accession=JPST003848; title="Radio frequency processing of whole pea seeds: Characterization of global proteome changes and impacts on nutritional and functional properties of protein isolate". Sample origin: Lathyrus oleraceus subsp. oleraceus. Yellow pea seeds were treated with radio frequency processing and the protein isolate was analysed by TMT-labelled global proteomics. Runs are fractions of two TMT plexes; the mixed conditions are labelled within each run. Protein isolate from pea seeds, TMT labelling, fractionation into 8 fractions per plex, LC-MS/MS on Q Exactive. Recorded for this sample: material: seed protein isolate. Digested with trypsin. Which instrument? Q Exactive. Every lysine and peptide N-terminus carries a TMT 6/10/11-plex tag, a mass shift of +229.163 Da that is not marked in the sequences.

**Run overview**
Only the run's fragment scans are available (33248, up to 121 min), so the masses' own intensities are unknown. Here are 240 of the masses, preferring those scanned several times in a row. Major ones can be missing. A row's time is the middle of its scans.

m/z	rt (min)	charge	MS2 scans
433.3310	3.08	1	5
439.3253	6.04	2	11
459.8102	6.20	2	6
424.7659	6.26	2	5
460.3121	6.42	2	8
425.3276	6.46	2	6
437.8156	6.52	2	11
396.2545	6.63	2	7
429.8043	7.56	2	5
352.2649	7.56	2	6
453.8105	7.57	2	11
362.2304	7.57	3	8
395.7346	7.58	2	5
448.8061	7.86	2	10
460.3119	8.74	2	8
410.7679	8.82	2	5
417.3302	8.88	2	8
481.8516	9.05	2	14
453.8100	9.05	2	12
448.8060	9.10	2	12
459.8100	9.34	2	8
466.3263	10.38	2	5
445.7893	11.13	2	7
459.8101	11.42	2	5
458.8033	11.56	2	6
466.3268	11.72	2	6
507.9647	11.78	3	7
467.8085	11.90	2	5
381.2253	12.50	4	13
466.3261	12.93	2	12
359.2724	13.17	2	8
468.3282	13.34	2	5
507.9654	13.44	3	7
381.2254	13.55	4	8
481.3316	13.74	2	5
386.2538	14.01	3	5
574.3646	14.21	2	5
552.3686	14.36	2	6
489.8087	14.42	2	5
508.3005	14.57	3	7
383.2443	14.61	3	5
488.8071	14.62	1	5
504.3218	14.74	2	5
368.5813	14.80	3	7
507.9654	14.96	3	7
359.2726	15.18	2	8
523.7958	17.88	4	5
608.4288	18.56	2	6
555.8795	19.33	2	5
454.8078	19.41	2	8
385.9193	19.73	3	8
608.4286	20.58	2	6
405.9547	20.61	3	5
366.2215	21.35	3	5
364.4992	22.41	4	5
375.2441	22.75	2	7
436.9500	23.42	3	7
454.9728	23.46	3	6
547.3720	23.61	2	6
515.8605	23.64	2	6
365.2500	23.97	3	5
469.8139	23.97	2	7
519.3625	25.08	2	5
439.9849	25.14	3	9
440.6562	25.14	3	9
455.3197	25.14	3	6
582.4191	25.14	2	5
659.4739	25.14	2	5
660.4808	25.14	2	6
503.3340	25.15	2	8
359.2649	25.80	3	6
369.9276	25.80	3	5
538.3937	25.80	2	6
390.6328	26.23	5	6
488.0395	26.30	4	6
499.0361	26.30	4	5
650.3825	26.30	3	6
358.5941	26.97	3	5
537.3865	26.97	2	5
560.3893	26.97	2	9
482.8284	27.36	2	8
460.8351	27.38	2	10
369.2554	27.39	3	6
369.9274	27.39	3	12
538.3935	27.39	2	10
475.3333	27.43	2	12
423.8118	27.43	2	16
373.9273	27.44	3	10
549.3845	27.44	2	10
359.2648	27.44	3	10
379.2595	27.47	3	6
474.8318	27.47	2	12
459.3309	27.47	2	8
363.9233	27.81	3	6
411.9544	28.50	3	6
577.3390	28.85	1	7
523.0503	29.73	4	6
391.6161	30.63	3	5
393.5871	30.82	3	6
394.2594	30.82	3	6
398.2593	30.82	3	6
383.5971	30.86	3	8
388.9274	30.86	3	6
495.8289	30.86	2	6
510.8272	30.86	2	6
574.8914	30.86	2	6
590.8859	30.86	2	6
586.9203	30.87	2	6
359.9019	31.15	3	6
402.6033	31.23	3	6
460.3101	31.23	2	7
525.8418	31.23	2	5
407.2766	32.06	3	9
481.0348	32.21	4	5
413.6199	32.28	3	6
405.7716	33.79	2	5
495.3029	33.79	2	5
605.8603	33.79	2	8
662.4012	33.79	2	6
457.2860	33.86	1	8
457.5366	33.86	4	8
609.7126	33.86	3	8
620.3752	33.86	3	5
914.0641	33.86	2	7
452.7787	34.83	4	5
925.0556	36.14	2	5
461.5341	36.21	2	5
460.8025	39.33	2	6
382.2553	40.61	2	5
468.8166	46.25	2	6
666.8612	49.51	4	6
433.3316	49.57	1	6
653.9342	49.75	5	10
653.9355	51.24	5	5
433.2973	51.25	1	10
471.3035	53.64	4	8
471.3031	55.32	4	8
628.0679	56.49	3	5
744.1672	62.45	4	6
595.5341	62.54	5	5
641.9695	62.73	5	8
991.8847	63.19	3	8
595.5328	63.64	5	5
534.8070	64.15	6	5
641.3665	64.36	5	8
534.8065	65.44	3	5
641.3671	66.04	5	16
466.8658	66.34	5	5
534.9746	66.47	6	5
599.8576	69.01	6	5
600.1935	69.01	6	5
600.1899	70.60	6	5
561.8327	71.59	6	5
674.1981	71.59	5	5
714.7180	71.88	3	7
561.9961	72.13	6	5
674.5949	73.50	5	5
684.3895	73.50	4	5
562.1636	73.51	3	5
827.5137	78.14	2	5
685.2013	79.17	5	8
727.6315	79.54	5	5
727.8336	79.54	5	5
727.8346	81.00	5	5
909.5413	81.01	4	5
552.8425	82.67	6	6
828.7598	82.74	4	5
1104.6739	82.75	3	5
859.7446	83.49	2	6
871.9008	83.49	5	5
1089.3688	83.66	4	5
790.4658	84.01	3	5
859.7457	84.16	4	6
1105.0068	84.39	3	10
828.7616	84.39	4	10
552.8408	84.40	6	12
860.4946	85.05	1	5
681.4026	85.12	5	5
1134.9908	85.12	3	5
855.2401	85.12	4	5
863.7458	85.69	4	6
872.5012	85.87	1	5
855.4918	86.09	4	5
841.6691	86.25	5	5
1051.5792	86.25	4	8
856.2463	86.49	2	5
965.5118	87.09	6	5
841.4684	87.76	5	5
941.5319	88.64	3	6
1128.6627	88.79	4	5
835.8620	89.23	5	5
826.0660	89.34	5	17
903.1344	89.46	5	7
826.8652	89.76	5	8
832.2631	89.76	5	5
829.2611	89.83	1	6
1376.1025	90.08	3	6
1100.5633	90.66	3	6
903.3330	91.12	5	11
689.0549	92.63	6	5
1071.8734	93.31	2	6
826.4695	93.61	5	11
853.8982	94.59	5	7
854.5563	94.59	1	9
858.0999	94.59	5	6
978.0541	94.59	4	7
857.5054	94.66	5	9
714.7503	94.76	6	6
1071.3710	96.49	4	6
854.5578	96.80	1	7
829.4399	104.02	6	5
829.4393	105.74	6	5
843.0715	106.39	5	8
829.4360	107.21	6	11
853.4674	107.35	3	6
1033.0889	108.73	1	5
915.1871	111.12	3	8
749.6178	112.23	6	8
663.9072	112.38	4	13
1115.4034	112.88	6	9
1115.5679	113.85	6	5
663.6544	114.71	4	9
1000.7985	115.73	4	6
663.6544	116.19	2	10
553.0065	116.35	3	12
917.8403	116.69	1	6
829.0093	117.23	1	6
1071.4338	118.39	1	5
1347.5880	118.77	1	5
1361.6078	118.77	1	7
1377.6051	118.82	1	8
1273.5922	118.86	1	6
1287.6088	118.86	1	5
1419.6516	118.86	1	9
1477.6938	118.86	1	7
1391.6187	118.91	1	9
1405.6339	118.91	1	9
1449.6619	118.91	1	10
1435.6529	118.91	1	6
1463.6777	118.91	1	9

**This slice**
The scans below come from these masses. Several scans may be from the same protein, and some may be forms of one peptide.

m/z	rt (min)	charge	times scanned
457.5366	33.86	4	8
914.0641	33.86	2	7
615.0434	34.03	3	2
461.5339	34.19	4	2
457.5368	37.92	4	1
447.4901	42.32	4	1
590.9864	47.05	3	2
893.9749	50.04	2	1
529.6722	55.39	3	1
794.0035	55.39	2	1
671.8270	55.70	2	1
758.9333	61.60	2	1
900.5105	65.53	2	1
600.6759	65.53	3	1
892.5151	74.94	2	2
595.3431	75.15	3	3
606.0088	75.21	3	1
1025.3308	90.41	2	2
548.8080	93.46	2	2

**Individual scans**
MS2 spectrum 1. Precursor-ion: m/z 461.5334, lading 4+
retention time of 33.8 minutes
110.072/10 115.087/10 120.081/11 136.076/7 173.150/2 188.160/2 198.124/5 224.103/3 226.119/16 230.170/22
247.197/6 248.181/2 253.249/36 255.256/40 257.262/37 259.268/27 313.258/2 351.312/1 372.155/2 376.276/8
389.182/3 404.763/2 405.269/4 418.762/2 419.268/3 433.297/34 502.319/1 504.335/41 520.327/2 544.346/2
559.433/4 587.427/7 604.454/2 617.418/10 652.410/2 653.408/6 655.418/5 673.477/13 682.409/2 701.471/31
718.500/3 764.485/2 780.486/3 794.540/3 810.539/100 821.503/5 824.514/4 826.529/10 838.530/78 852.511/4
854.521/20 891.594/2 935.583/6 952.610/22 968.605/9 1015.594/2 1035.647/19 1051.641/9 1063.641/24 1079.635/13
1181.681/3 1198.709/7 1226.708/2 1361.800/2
Annotated peaks: 810.54 a_3, 838.53 b_3, 504.34 y_3, 433.30 y_2, 701.47 b_2, 230.17 cleaved tag, 1079.64 b_5, 673.48 a_2, 120.08 imm F, 617.42 y_4, 110.07 imm H, 1051.64 a_5, 376.28 y_1, 1198.71 a_6, 587.43 b_1, 821.50 b_3-NH3, 559.43 a_1, 389.18 internal-P[Oxidation]QF, 764.49 y_5, 1226.71 b_6
Putative peptide: KNHP[Oxidation]QFLAGK - 0.50 or KNH[Oxidation]PQFLAGK - 0.10
Too few site-determining ions to place the modification firmly.

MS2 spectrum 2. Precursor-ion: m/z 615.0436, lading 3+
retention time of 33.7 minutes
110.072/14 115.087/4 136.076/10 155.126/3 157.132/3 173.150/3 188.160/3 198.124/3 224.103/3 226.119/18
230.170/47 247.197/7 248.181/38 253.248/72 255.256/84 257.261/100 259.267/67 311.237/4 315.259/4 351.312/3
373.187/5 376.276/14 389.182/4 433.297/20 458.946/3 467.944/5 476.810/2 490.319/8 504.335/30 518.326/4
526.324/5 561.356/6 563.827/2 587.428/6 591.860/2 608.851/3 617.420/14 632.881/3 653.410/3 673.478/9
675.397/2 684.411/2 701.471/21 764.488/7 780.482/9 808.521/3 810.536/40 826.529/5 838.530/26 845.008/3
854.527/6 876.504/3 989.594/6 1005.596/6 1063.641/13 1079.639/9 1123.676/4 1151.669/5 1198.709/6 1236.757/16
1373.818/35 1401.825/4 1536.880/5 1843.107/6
Annotated peaks: 230.17 cleaved tag, 810.54 a_3, 504.34 y_3, 838.53 b_3, 701.47 b_2, 433.30 y_2, 376.28 y_1, 617.42 y_4, 110.07 imm H, 673.48 a_2, 1079.64 b_5, 764.49 y_5, 1843.11 parent, 1005.60 y_7, 587.43 b_1, 389.18 internal-P[Oxidation]QF
Putative peptide: KNHP[Oxidation]QFLAGK - 0.55 or KNH[Oxidation]PQFLAGK - 0.15
Too few site-determining ions to place the modification firmly.

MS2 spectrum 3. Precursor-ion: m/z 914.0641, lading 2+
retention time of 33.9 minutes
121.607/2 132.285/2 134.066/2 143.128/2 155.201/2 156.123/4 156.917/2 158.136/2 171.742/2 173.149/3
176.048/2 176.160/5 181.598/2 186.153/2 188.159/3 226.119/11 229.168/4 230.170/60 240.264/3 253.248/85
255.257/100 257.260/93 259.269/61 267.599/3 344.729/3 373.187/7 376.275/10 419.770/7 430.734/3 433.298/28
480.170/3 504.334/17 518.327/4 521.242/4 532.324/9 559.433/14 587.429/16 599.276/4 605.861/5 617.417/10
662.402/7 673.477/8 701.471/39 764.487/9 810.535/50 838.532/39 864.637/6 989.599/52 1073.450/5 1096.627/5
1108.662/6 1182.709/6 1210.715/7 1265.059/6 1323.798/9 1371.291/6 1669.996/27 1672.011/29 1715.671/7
Annotated peaks: 230.17 cleaved tag, 989.60 y_7, 810.54 a_3, 838.53 b_3, 701.47 b_2, 433.30 y_2, 504.33 y_3, 587.43 b_1, 559.43 a_1, 376.28 y_1, 617.42 y_4, 1323.80 b_7, 532.32 b_5²⁺, 764.49 y_5, 673.48 a_2, 1210.72 b_6, 373.19 internal-PQF, 662.40 b_7²⁺, 1182.71 a_6, 605.86 b_6²⁺
Putative peptide: KNHPQFLAGK - 0.99

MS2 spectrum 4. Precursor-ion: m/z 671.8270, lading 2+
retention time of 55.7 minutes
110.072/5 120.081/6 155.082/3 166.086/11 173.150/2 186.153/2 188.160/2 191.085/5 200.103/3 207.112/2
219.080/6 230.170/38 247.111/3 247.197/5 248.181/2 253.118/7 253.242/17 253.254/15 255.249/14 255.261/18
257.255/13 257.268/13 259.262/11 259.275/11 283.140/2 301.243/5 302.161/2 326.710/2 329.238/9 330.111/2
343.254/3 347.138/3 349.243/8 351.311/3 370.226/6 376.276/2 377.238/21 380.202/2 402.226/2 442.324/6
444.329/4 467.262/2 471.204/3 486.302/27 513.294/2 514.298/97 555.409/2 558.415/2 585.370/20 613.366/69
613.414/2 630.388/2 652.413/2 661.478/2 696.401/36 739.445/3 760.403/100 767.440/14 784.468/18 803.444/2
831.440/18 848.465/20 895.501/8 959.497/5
Annotated peaks: 760.40 b_4, 514.30 b_2, 613.37 b_3, 230.17 cleaved tag, 696.40 b_4-CH4SO, 486.30 a_2, 377.24 b_1, 585.37 a_3, 831.44 b_5, 767.44 b_5-CH4SO, 166.09 y_1, 349.24 a_1, 895.50 b_6-CH4SO, 253.12 y_2, 120.08 imm F, 219.08 internal-M[Oxidation]A, 110.07 imm H, 191.09 internal-M[Oxidation]A-CO, 959.50 b_6, 200.10 internal-AQ, 347.14 internal-M[Oxidation]AQ, 247.11 internal-VM[Oxidation], 803.44 a_5
Putative peptide: FHVM[Oxidation]AQMSF - 0.99

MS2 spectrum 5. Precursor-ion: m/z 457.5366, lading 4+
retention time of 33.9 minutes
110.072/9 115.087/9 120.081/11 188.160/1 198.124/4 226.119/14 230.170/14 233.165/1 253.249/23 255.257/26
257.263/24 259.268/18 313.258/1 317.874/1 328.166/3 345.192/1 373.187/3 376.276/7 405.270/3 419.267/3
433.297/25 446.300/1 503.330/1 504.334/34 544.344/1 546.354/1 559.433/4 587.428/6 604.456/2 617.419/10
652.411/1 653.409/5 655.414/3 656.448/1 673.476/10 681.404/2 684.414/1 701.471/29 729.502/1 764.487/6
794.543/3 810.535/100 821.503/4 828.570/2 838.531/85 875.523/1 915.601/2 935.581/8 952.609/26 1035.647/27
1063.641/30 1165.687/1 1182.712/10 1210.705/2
The same neutral mass as scan 3, in a different charge state and at about the same time. Recurring here: that scan's b_2, b_3, b_6, y_1, y_2, y_3, y_4 and y_5.
Annotated peaks: 810.54 a_3, 838.53 b_3, 504.33 y_3, 1063.64 b_5, 701.47 b_2, 1035.65 a_5, 433.30 y_2, 230.17 cleaved tag, 226.12 internal-PQ, 120.08 imm F, 1182.71 a_6, 673.48 a_2, 617.42 y_4, 110.07 imm H, 935.58 b_4, 376.28 y_1, 764.49 y_5, 587.43 b_1, 821.50 b_3-NH3, 559.43 a_1, 198.12 internal-PQ-CO, 373.19 internal-PQF, 1210.71 b_6, 875.52 y_6-NH3
Putative peptide: KNHPQFLAGK - 0.99

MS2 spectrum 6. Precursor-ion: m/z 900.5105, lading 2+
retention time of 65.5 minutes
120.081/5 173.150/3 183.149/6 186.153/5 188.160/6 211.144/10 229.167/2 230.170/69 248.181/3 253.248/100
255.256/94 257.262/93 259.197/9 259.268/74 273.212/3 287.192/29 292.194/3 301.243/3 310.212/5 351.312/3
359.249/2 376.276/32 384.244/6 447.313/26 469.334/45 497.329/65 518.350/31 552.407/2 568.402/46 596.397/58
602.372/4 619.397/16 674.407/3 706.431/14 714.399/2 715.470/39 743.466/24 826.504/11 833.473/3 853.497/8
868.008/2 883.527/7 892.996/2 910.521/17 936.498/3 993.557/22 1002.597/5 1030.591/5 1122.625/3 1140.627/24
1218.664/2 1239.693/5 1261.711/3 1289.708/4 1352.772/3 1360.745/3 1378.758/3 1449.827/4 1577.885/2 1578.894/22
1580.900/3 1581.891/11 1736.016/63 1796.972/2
Annotated peaks: 230.17 cleaved tag, 497.33 b_3, 596.40 b_4, 568.40 a_4, 469.33 a_3, 715.47 a_5, 376.28 y_1, 518.35 y_3, 287.19 b_1, 447.31 y_2, 743.47 b_5, 1140.63 y_9-CH4SO, 993.56 y_8-CH4SO, 910.52 y_7, 619.40 y_4, 706.43 y_5, 826.50 b_6-CH4SO, 259.20 a_1, 853.50 y_6, 883.53 b_7-CH4SO, 384.24 b_2, 120.08 imm F, 1239.69 y_10-CH4SO, 1030.59 b_8-CH4SO, 310.21 internal-PLV, 1289.71 b_11-CH4SO, 602.37 y_4-NH3, 1449.83 y_12-CH4SO, 1360.75 b_12-CH4SO, 1352.77 y_11-CH4SO, 359.25 y_1-NH3, 1218.66 b_10-CH4SO
Putative peptide: GPLVFM[Oxidation]GFSTAAK - 0.99

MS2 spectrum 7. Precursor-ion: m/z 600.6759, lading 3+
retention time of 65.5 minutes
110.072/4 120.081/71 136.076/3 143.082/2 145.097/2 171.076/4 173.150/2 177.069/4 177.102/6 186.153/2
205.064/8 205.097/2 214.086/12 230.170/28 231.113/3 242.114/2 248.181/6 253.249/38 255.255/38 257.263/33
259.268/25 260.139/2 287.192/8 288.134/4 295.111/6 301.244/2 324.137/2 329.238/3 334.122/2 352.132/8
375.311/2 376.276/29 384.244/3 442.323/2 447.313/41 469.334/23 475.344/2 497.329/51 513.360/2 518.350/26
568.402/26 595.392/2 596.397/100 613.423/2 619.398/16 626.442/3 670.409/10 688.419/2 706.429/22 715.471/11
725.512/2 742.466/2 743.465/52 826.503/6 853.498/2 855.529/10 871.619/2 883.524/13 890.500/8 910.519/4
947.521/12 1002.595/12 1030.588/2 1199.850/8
The same neutral mass as scan 6, at another charge and at about the same time. Shared peaks include that scan's b_5, y_1, y_2, y_3, y_4, y_5, y_6 and y_7.
Annotated peaks: 596.40 b_4, 120.08 imm F, 743.47 b_5, 497.33 b_3, 447.31 y_2, 376.28 y_1, 230.17 cleaved tag, 518.35 y_3, 568.40 a_4, 469.33 a_3, 706.43 y_5, 619.40 y_4, 883.52 b_7-CH4SO, 947.52 b_7, 715.47 a_5, 205.06 internal-M[Oxidation]G, 890.50 b_6, 352.13 internal-FM[Oxidation]G, 287.19 b_1, 295.11 internal-FM[Oxidation], 177.10 internal-GF-CO, 826.50 b_6-CH4SO, 177.07 internal-M[Oxidation]G-CO, 910.52 y_7, 384.24 b_2, 205.10 internal-GF, 1030.59 b_8-CH4SO, 853.50 y_6, 143.08 internal-AA, 688.42 y_5-H2O
Putative peptide: GPLVFM[Oxidation]GFSTAAK - 0.99

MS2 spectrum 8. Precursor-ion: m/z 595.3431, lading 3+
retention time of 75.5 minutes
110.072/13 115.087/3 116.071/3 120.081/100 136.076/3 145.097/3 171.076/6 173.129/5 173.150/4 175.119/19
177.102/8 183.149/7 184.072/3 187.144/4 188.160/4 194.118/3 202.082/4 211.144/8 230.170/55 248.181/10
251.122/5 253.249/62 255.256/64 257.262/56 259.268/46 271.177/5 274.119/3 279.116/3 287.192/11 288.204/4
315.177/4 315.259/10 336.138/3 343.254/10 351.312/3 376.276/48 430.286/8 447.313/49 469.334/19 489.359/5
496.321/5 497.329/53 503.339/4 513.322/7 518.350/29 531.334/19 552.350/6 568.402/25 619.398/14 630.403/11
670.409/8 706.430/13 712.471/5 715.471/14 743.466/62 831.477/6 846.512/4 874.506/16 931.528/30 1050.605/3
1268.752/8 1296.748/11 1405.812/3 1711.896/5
Against scan 7, the neutral mass is about 16.00 Da lighter. Recurring here: scan 7's b_1, b_3, b_5, y_1, y_2, y_3, y_4 and y_5. Shifted by that mass: that scan's b_6 to 874.51, b_7 to 931.53.
Annotated peaks: 120.08 imm F, 743.47 b_5, 230.17 cleaved tag, 497.33 b_3, 447.31 y_2, 376.28 y_1, 931.53 b_7, 518.35 y_3, 469.33 a_3, 874.51 b_6, 619.40 y_4, 715.47 a_5, 706.43 y_5, 287.19 b_1, 430.29 y_2-NH3, 211.14 internal-PL, 183.15 internal-PL-CO, 251.12 internal-FM-CO, 846.51 a_6, 336.14 internal-FMG, 279.12 internal-FM
Putative peptide: GPLVFMGFSTAAK - 0.99

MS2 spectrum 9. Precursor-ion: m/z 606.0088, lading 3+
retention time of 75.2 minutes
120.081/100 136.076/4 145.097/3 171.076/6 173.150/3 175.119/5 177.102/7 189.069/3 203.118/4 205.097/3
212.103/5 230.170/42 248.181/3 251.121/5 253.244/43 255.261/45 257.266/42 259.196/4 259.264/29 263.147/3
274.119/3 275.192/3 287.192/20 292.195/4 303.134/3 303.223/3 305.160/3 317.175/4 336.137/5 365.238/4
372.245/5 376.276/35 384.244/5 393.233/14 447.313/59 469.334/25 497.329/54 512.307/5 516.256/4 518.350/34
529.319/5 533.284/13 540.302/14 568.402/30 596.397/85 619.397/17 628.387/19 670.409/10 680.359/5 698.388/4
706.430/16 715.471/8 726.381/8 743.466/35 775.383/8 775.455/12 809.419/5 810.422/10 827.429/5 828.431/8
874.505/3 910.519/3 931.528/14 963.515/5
Annotated peaks: no ion series assigned
Putative peptide: unidentified

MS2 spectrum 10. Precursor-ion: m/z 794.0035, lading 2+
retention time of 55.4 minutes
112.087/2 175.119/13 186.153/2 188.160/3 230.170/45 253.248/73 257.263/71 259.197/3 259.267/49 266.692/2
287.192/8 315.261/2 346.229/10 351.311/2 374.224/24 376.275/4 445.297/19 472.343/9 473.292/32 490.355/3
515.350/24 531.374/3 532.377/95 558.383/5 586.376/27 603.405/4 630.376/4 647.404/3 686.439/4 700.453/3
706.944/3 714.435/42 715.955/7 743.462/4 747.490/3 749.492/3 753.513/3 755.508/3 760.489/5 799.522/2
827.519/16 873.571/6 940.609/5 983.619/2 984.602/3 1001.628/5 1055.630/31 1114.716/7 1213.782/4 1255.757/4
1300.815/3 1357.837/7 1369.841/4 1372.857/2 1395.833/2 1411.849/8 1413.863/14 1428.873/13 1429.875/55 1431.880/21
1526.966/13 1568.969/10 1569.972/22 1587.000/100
Annotated peaks: 1587.00 parent, 532.38 y_2, 230.17 cleaved tag, 714.44 b_5, 473.29 b_3, 1055.63 b_8, 586.38 b_4, 515.35 y_2-NH3, 374.22 b_2, 445.30 a_3, 827.52 b_6, 175.12 y_1, 346.23 a_2, 287.19 b_1, 1114.72 y_7, 873.57 y_5, 940.61 b_7, 760.49 y_4, 1001.63 y_6, 558.38 a_4, 743.46 y_4-NH3, 686.44 a_5, 630.38 y_3-NH3, 1213.78 y_8, 259.20 a_1, 647.40 y_3, 706.94 b_9²⁺, 1300.82 y_9, 984.60 y_6-NH3, 799.52 a_6, 112.09 imm R-NH3, 983.62 y_6-H2O
Putative peptide: GSVLQILDKR - 0.99

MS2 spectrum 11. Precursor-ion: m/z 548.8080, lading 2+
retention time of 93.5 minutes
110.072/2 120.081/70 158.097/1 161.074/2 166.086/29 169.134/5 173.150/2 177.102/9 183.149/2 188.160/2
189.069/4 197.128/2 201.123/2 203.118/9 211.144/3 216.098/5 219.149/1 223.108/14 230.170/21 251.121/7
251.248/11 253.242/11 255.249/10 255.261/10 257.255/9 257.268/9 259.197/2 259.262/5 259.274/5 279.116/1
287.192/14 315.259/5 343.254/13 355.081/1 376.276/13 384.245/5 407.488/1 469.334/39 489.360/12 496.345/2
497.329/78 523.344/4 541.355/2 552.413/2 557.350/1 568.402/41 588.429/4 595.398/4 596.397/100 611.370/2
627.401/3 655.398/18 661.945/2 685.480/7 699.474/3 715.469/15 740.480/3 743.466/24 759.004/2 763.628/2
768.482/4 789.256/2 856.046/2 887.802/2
Relative to scan 8, the neutral mass is about 687.41 Da lighter. Recurring here: that scan's b_1, b_3 and b_5.
Annotated peaks: 596.40 b_4, 497.33 b_3, 120.08 imm F, 568.40 a_4, 469.33 a_3, 166.09 y_1, 743.47 b_5, 230.17 cleaved tag, 715.47 a_5, 287.19 b_1, 223.11 y_2, 251.12 internal-FM-CO, 384.25 b_2, 189.07 internal-MG, 211.14 internal-PL, 183.15 internal-PL-CO, 259.20 a_1, 161.07 internal-MG-CO, 279.12 internal-FM
Putative peptide: GPLVFMGF - 0.99

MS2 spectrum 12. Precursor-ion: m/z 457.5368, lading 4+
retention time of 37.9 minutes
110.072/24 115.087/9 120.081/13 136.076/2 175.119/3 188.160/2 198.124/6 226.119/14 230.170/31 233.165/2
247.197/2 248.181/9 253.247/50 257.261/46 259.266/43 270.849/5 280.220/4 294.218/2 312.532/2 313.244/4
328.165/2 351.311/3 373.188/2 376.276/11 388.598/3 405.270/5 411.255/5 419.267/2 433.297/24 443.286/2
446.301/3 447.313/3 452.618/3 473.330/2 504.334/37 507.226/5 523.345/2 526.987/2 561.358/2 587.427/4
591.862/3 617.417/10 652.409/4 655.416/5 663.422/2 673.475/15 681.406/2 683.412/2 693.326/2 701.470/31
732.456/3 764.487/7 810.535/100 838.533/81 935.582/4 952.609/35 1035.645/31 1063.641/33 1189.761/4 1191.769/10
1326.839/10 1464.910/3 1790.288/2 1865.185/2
Same precursor as scan 5, but 4 min later. Shared peaks include that scan's b_3, b_4, b_5, y_1, y_2, y_3, y_4 and y_5.
Annotated peaks: 810.54 a_3, 838.53 b_3, 504.33 y_3, 1063.64 b_5, 701.47 b_2, 1035.65 a_5, 230.17 cleaved tag, 110.07 imm H, 433.30 y_2, 673.48 a_2, 226.12 internal-PQ, 120.08 imm F, 376.28 y_1, 617.42 y_4, 764.49 y_5, 198.12 internal-PQ-CO, 411.26 b_3-NH3²⁺, 587.43 b_1, 935.58 b_4, 373.19 internal-PQF, 294.22 b_1²⁺, 312.53 b_4³⁺
Putative peptide: KNHPQFLAGK - 0.99

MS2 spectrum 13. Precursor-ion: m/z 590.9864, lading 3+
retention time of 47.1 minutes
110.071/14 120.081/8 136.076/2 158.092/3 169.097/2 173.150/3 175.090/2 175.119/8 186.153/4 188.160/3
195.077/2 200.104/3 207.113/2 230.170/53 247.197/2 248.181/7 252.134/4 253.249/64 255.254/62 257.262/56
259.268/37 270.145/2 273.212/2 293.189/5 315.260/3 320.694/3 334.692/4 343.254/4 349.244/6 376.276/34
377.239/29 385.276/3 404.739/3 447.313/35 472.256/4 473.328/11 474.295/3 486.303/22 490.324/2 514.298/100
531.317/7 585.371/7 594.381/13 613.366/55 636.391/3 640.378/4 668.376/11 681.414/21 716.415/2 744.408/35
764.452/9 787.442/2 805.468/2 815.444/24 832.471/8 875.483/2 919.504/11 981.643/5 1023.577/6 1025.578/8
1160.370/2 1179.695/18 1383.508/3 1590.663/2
Compared with scan 4, the neutral mass is about 428.30 Da heavier. The peaks in common include scan 4's b_1, b_2 and b_3. Shifted by that mass: that scan's y_1 to 594.38 (y_3 here), y_2 to 681.41 (y_4 here).
Annotated peaks: 514.30 b_2, 613.37 b_3, 230.17 cleaved tag, 447.31 y_2, 744.41 b_4, 376.28 y_1, 377.24 b_1, 815.44 b_5, 486.30 a_2, 681.41 y_4, 110.07 imm H, 594.38 y_3, 764.45 y_5-CH4SO, 120.08 imm F, 585.37 a_3, 349.24 a_1, 472.26 b_6²⁺, 200.10 internal-AQ, 716.42 a_4
Putative peptide: FHVMAQM[Oxidation]SFAK - 0.99

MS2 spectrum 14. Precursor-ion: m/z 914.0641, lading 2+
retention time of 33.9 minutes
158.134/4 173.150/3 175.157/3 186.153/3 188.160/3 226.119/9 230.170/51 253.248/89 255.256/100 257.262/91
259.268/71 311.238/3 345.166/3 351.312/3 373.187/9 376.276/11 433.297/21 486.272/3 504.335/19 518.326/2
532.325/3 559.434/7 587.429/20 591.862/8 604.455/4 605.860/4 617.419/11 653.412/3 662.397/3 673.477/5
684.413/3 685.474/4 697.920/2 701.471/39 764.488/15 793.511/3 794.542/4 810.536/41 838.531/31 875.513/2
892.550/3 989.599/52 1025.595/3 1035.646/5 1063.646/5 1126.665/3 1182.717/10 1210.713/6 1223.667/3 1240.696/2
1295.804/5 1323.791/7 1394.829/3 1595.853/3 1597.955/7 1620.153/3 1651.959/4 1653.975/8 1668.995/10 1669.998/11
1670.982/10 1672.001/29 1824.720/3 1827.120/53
Same precursor as scan 3 and at about the same time. The peaks in common include that scan's b_7, b_7²⁺, y_1, y_2, y_3, y_4, y_5 and y_7.
Annotated peaks: 1827.12 parent, 989.60 y_7, 230.17 cleaved tag, 810.54 a_3, 701.47 b_2, 838.53 b_3, 433.30 y_2, 587.43 b_1, 504.34 y_3, 764.49 y_5, 617.42 y_4, 376.28 y_1, 1182.72 a_6, 373.19 internal-PQF, 559.43 a_1, 1323.79 b_7, 1210.71 b_6, 673.48 a_2, 1035.65 a_5, 1063.65 b_5, 1295.80 a_7, 605.86 b_6²⁺, 892.55 y_6, 1126.67 y_8, 486.27 internal-PQFL, 662.40 b_7²⁺, 1223.67 y_9-NH3, 1394.83 b_8, 532.33 b_5²⁺, 875.51 y_6-NH3, 1240.70 y_9, 697.92 b_8²⁺
Putative peptide: KNHPQFLAGK - 0.99

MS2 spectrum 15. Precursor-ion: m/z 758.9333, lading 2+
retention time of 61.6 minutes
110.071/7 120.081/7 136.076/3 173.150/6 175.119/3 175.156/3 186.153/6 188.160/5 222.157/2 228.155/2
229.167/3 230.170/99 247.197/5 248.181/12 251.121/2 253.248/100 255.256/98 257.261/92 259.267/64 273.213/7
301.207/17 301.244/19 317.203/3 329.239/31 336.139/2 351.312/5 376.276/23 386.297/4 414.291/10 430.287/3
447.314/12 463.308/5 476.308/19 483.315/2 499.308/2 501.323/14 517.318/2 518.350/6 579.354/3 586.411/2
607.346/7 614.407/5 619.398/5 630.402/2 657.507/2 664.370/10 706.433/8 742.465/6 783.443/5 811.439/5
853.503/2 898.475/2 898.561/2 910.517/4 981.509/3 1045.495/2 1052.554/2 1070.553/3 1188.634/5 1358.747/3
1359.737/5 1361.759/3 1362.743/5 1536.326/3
Compared with scan 8, this peptide measures about 267.16 Da lighter. The peaks in common include that scan's y_1, y_2, y_3, y_4 and y_5. Moved by the same mass: that scan's b_5 to 476.31 (b_2 here), b_6 to 607.35 (b_3 here), b_7 to 664.37 (b_4 here).
Annotated peaks: 230.17 cleaved tag, 329.24 b_1, 376.28 y_1, 476.31 b_2, 301.24 a_1, 501.32 y_3-NH3, 447.31 y_2, 664.37 b_4, 706.43 y_5, 607.35 b_3, 120.08 imm F, 518.35 y_3, 811.44 b_5, 619.40 y_4, 1188.63 y_9, 783.44 a_5, 910.52 y_7, 430.29 y_2-NH3, 1070.55 b_8, 981.51 b_7-H2O, 579.35 a_3, 898.48 b_6, 1052.55 b_8-H2O, 853.50 y_6, 336.14 internal-FMG
Putative peptide: VFMGFSTAAK - 0.99

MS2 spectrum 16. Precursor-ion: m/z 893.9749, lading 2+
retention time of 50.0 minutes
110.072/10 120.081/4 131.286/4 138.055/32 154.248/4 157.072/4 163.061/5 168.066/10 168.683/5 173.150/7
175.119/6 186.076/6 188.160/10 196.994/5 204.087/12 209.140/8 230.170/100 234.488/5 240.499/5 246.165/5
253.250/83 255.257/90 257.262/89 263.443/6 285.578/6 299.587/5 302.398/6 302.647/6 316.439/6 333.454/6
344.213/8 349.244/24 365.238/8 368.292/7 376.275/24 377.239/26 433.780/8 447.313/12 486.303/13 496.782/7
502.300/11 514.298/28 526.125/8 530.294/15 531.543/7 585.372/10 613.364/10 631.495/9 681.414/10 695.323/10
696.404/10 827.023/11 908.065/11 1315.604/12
Compared with scan 13, the neutral mass is about 16.00 Da heavier. Recurring here: scan 13's b_1, b_2, b_3, y_1, y_2 and y_4.
Annotated peaks: 230.17 cleaved tag, 514.30 b_2, 377.24 b_1, 349.24 a_1, 376.28 y_1, 486.30 a_2, 447.31 y_2, 681.41 y_4, 613.36 b_3, 696.40 b_4-CH4SO, 585.37 a_3, 110.07 imm H, 120.08 imm F
Putative peptide: FHVM[Oxidation]AQM[Oxidation]SFAK - 0.99

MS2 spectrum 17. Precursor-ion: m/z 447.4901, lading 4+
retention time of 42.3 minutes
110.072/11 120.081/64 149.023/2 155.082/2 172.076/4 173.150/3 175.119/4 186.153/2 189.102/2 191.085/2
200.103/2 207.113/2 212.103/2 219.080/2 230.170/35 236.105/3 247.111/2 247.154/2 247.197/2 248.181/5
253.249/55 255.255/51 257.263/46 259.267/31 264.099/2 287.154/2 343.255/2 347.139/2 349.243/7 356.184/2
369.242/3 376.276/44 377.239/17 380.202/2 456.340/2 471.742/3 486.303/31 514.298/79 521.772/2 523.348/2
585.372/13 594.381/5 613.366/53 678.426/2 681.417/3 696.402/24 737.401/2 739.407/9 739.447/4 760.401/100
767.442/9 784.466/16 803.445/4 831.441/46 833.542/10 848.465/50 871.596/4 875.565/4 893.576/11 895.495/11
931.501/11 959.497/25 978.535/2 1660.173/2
Same neutral mass as scan 16, in a different charge state, but 8 min earlier. Recurring here: that scan's b_1, b_2, b_3, y_1 and y_4.
Annotated peaks: 760.40 b_4, 514.30 b_2, 120.08 imm F, 613.37 b_3, 831.44 b_5, 376.28 y_1, 230.17 cleaved tag, 486.30 a_2, 959.50 b_6, 696.40 b_4-CH4SO, 377.24 b_1, 585.37 a_3, 895.50 b_6-CH4SO, 931.50 a_6, 110.07 imm H, 767.44 b_5-CH4SO, 349.24 a_1, 594.38 y_3, 803.45 a_5, 471.74 b_6-NH3²⁺, 681.42 y_4, 219.08 internal-M[Oxidation]A, 191.09 internal-M[Oxidation]A-CO, 247.11 internal-VM[Oxidation], 347.14 internal-M[Oxidation]AQ, 200.10 internal-AQ
Putative peptide: FHVM[Oxidation]AQM[Oxidation]SFAK - 0.99

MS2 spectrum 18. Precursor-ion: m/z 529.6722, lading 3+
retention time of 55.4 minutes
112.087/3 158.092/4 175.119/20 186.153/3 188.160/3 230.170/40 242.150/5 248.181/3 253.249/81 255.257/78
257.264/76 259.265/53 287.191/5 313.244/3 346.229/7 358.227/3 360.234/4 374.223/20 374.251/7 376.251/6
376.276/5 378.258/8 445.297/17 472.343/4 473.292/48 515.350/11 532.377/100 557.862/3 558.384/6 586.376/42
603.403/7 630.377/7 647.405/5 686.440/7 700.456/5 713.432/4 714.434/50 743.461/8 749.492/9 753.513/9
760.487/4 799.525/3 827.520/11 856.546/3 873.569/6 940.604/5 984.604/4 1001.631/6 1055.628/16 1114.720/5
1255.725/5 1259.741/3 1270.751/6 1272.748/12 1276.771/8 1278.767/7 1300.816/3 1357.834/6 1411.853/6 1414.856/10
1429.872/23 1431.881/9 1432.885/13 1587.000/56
Same neutral mass as scan 10, in a different charge state and at about the same time. Shared peaks include scan 10's y_1, y_2, y_3, y_4, y_5, y_6, y_7 and y_9.
Annotated peaks: 532.38 y_2, 1587.00 parent, 714.43 b_5, 473.29 b_3, 586.38 b_4, 230.17 cleaved tag, 374.22 b_2, 175.12 y_1, 445.30 a_3, 1055.63 b_8, 827.52 b_6, 515.35 y_2-NH3, 743.46 y_4-NH3, 630.38 y_3-NH3, 346.23 a_2, 686.44 a_5, 873.57 y_5, 558.38 a_4, 1001.63 y_6, 940.60 b_7, 1114.72 y_7, 242.15 internal-LQ, 287.19 b_1, 647.41 y_3, 984.60 y_6-NH3, 158.09 y_1-NH3, 760.49 y_4, 856.55 y_5-NH3, 557.86 y_7²⁺, 1300.82 y_9, 799.53 a_6, 112.09 imm R-NH3
Putative peptide: GSVLQILDKR - 0.99

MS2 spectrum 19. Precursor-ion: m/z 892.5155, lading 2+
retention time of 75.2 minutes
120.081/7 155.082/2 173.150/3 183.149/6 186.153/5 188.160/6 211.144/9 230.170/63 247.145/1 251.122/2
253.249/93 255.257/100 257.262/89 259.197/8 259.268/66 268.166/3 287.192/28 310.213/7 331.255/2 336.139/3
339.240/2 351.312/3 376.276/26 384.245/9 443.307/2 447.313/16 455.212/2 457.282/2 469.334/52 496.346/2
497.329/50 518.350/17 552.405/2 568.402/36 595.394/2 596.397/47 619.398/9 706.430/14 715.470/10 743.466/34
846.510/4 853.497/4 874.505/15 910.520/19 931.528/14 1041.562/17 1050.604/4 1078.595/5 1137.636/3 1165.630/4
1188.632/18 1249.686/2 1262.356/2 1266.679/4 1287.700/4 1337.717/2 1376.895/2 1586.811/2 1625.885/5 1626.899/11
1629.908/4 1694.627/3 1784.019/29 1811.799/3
The same neutral mass as scan 8, at another charge and at about the same time. Shared peaks include that scan's b_5, b_6, b_7, y_1, y_2, y_3, y_4 and y_5.
Annotated peaks: 230.17 cleaved tag, 469.33 a_3, 497.33 b_3, 596.40 b_4, 568.40 a_4, 743.47 b_5, 1784.02 parent, 287.19 b_1, 376.28 y_1, 910.52 y_7, 1188.63 y_9, 518.35 y_3, 1041.56 y_8, 447.31 y_2, 874.51 b_6, 706.43 y_5, 931.53 b_7, 715.47 a_5, 619.40 y_4, 384.25 b_2, 211.14 internal-PL, 259.20 a_1, 310.21 internal-PLV, 120.08 imm F, 183.15 internal-PL-CO, 1078.60 b_8, 853.50 y_6, 1050.60 a_8, 1287.70 y_10, 1165.63 b_9, 846.51 a_6, 1266.68 b_10, 1137.64 a_9, 336.14 internal-FMG, 1337.72 b_11, 457.28 internal-PLVF, 247.15 internal-VF
Putative peptide: GPLVFMGFSTAAK - 0.99

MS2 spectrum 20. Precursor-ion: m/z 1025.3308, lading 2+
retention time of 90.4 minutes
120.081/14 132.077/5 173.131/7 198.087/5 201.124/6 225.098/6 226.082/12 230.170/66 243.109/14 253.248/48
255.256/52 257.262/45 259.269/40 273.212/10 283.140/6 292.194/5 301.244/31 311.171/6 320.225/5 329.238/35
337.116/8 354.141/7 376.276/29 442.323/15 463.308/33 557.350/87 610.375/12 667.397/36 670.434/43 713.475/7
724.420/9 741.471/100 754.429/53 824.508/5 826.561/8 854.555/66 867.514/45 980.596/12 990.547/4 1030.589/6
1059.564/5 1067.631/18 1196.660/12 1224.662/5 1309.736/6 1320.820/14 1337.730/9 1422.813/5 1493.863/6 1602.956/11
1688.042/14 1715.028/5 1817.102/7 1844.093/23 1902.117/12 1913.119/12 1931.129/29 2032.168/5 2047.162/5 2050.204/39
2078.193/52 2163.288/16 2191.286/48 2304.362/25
Annotated peaks: no ion series assigned
Putative peptide: no reliable match

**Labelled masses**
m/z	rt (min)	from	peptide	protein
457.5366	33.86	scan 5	KNHPQFLAGK	Cupin type-1 domain-containing protein (A0A9D5BCZ9)
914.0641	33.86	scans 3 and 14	KNHPQFLAGK	Cupin type-1 domain-containing protein (A0A9D5BCZ9)
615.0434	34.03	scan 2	KNHP[Oxidation]QFLAGK (uncertain)	Cupin type-1 domain-containing protein (A0A9D5BCZ9), if the peptide is right
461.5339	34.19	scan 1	KNHP[Oxidation]QFLAGK (uncertain)	Cupin type-1 domain-containing protein (A0A9D5BCZ9), if the peptide is right
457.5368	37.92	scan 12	KNHPQFLAGK	Cupin type-1 domain-containing protein (A0A9D5BCZ9)
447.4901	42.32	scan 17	FHVM[Oxidation]AQM[Oxidation]SFAK	Cupin type-1 domain-containing protein (A0A9D5BCZ9)
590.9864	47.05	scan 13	FHVMAQM[Oxidation]SFAK	Cupin type-1 domain-containing protein (A0A9D5BCZ9)
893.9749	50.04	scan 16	FHVM[Oxidation]AQM[Oxidation]SFAK	Cupin type-1 domain-containing protein (A0A9D5BCZ9)
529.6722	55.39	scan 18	GSVLQILDKR	Cupin type-1 domain-containing protein (A0A9D5BCZ9)
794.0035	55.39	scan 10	GSVLQILDKR	Cupin type-1 domain-containing protein (A0A9D5BCZ9)
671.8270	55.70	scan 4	FHVM[Oxidation]AQMSF	Cupin type-1 domain-containing protein (A0A9D5BCZ9)
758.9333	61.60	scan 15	VFMGFSTAAK	Cupin type-1 domain-containing protein (A0A9D5BCZ9)
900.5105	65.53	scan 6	GPLVFM[Oxidation]GFSTAAK	Cupin type-1 domain-containing protein (A0A9D5BCZ9)
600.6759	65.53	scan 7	GPLVFM[Oxidation]GFSTAAK	Cupin type-1 domain-containing protein (A0A9D5BCZ9)
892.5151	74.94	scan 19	GPLVFMGFSTAAK	Cupin type-1 domain-containing protein (A0A9D5BCZ9)
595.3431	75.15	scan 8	GPLVFMGFSTAAK	Cupin type-1 domain-containing protein (A0A9D5BCZ9)
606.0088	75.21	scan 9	unassigned	-
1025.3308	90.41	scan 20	unassigned	-
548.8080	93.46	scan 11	GPLVFMGF	Cupin type-1 domain-containing protein (A0A9D5BCZ9)

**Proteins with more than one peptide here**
- Scans 3, 4, 5, 6, 7, 8, 10, 11, 12, 13, 14, 15, 16, 17, 18 and 19: 7 peptides of Cupin type-1 domain-containing protein (KIW84_024656, A0A9D5BCZ9). These scans cover residues 341-384 of its 822 residues. Scans 1 and 2 may belong here too.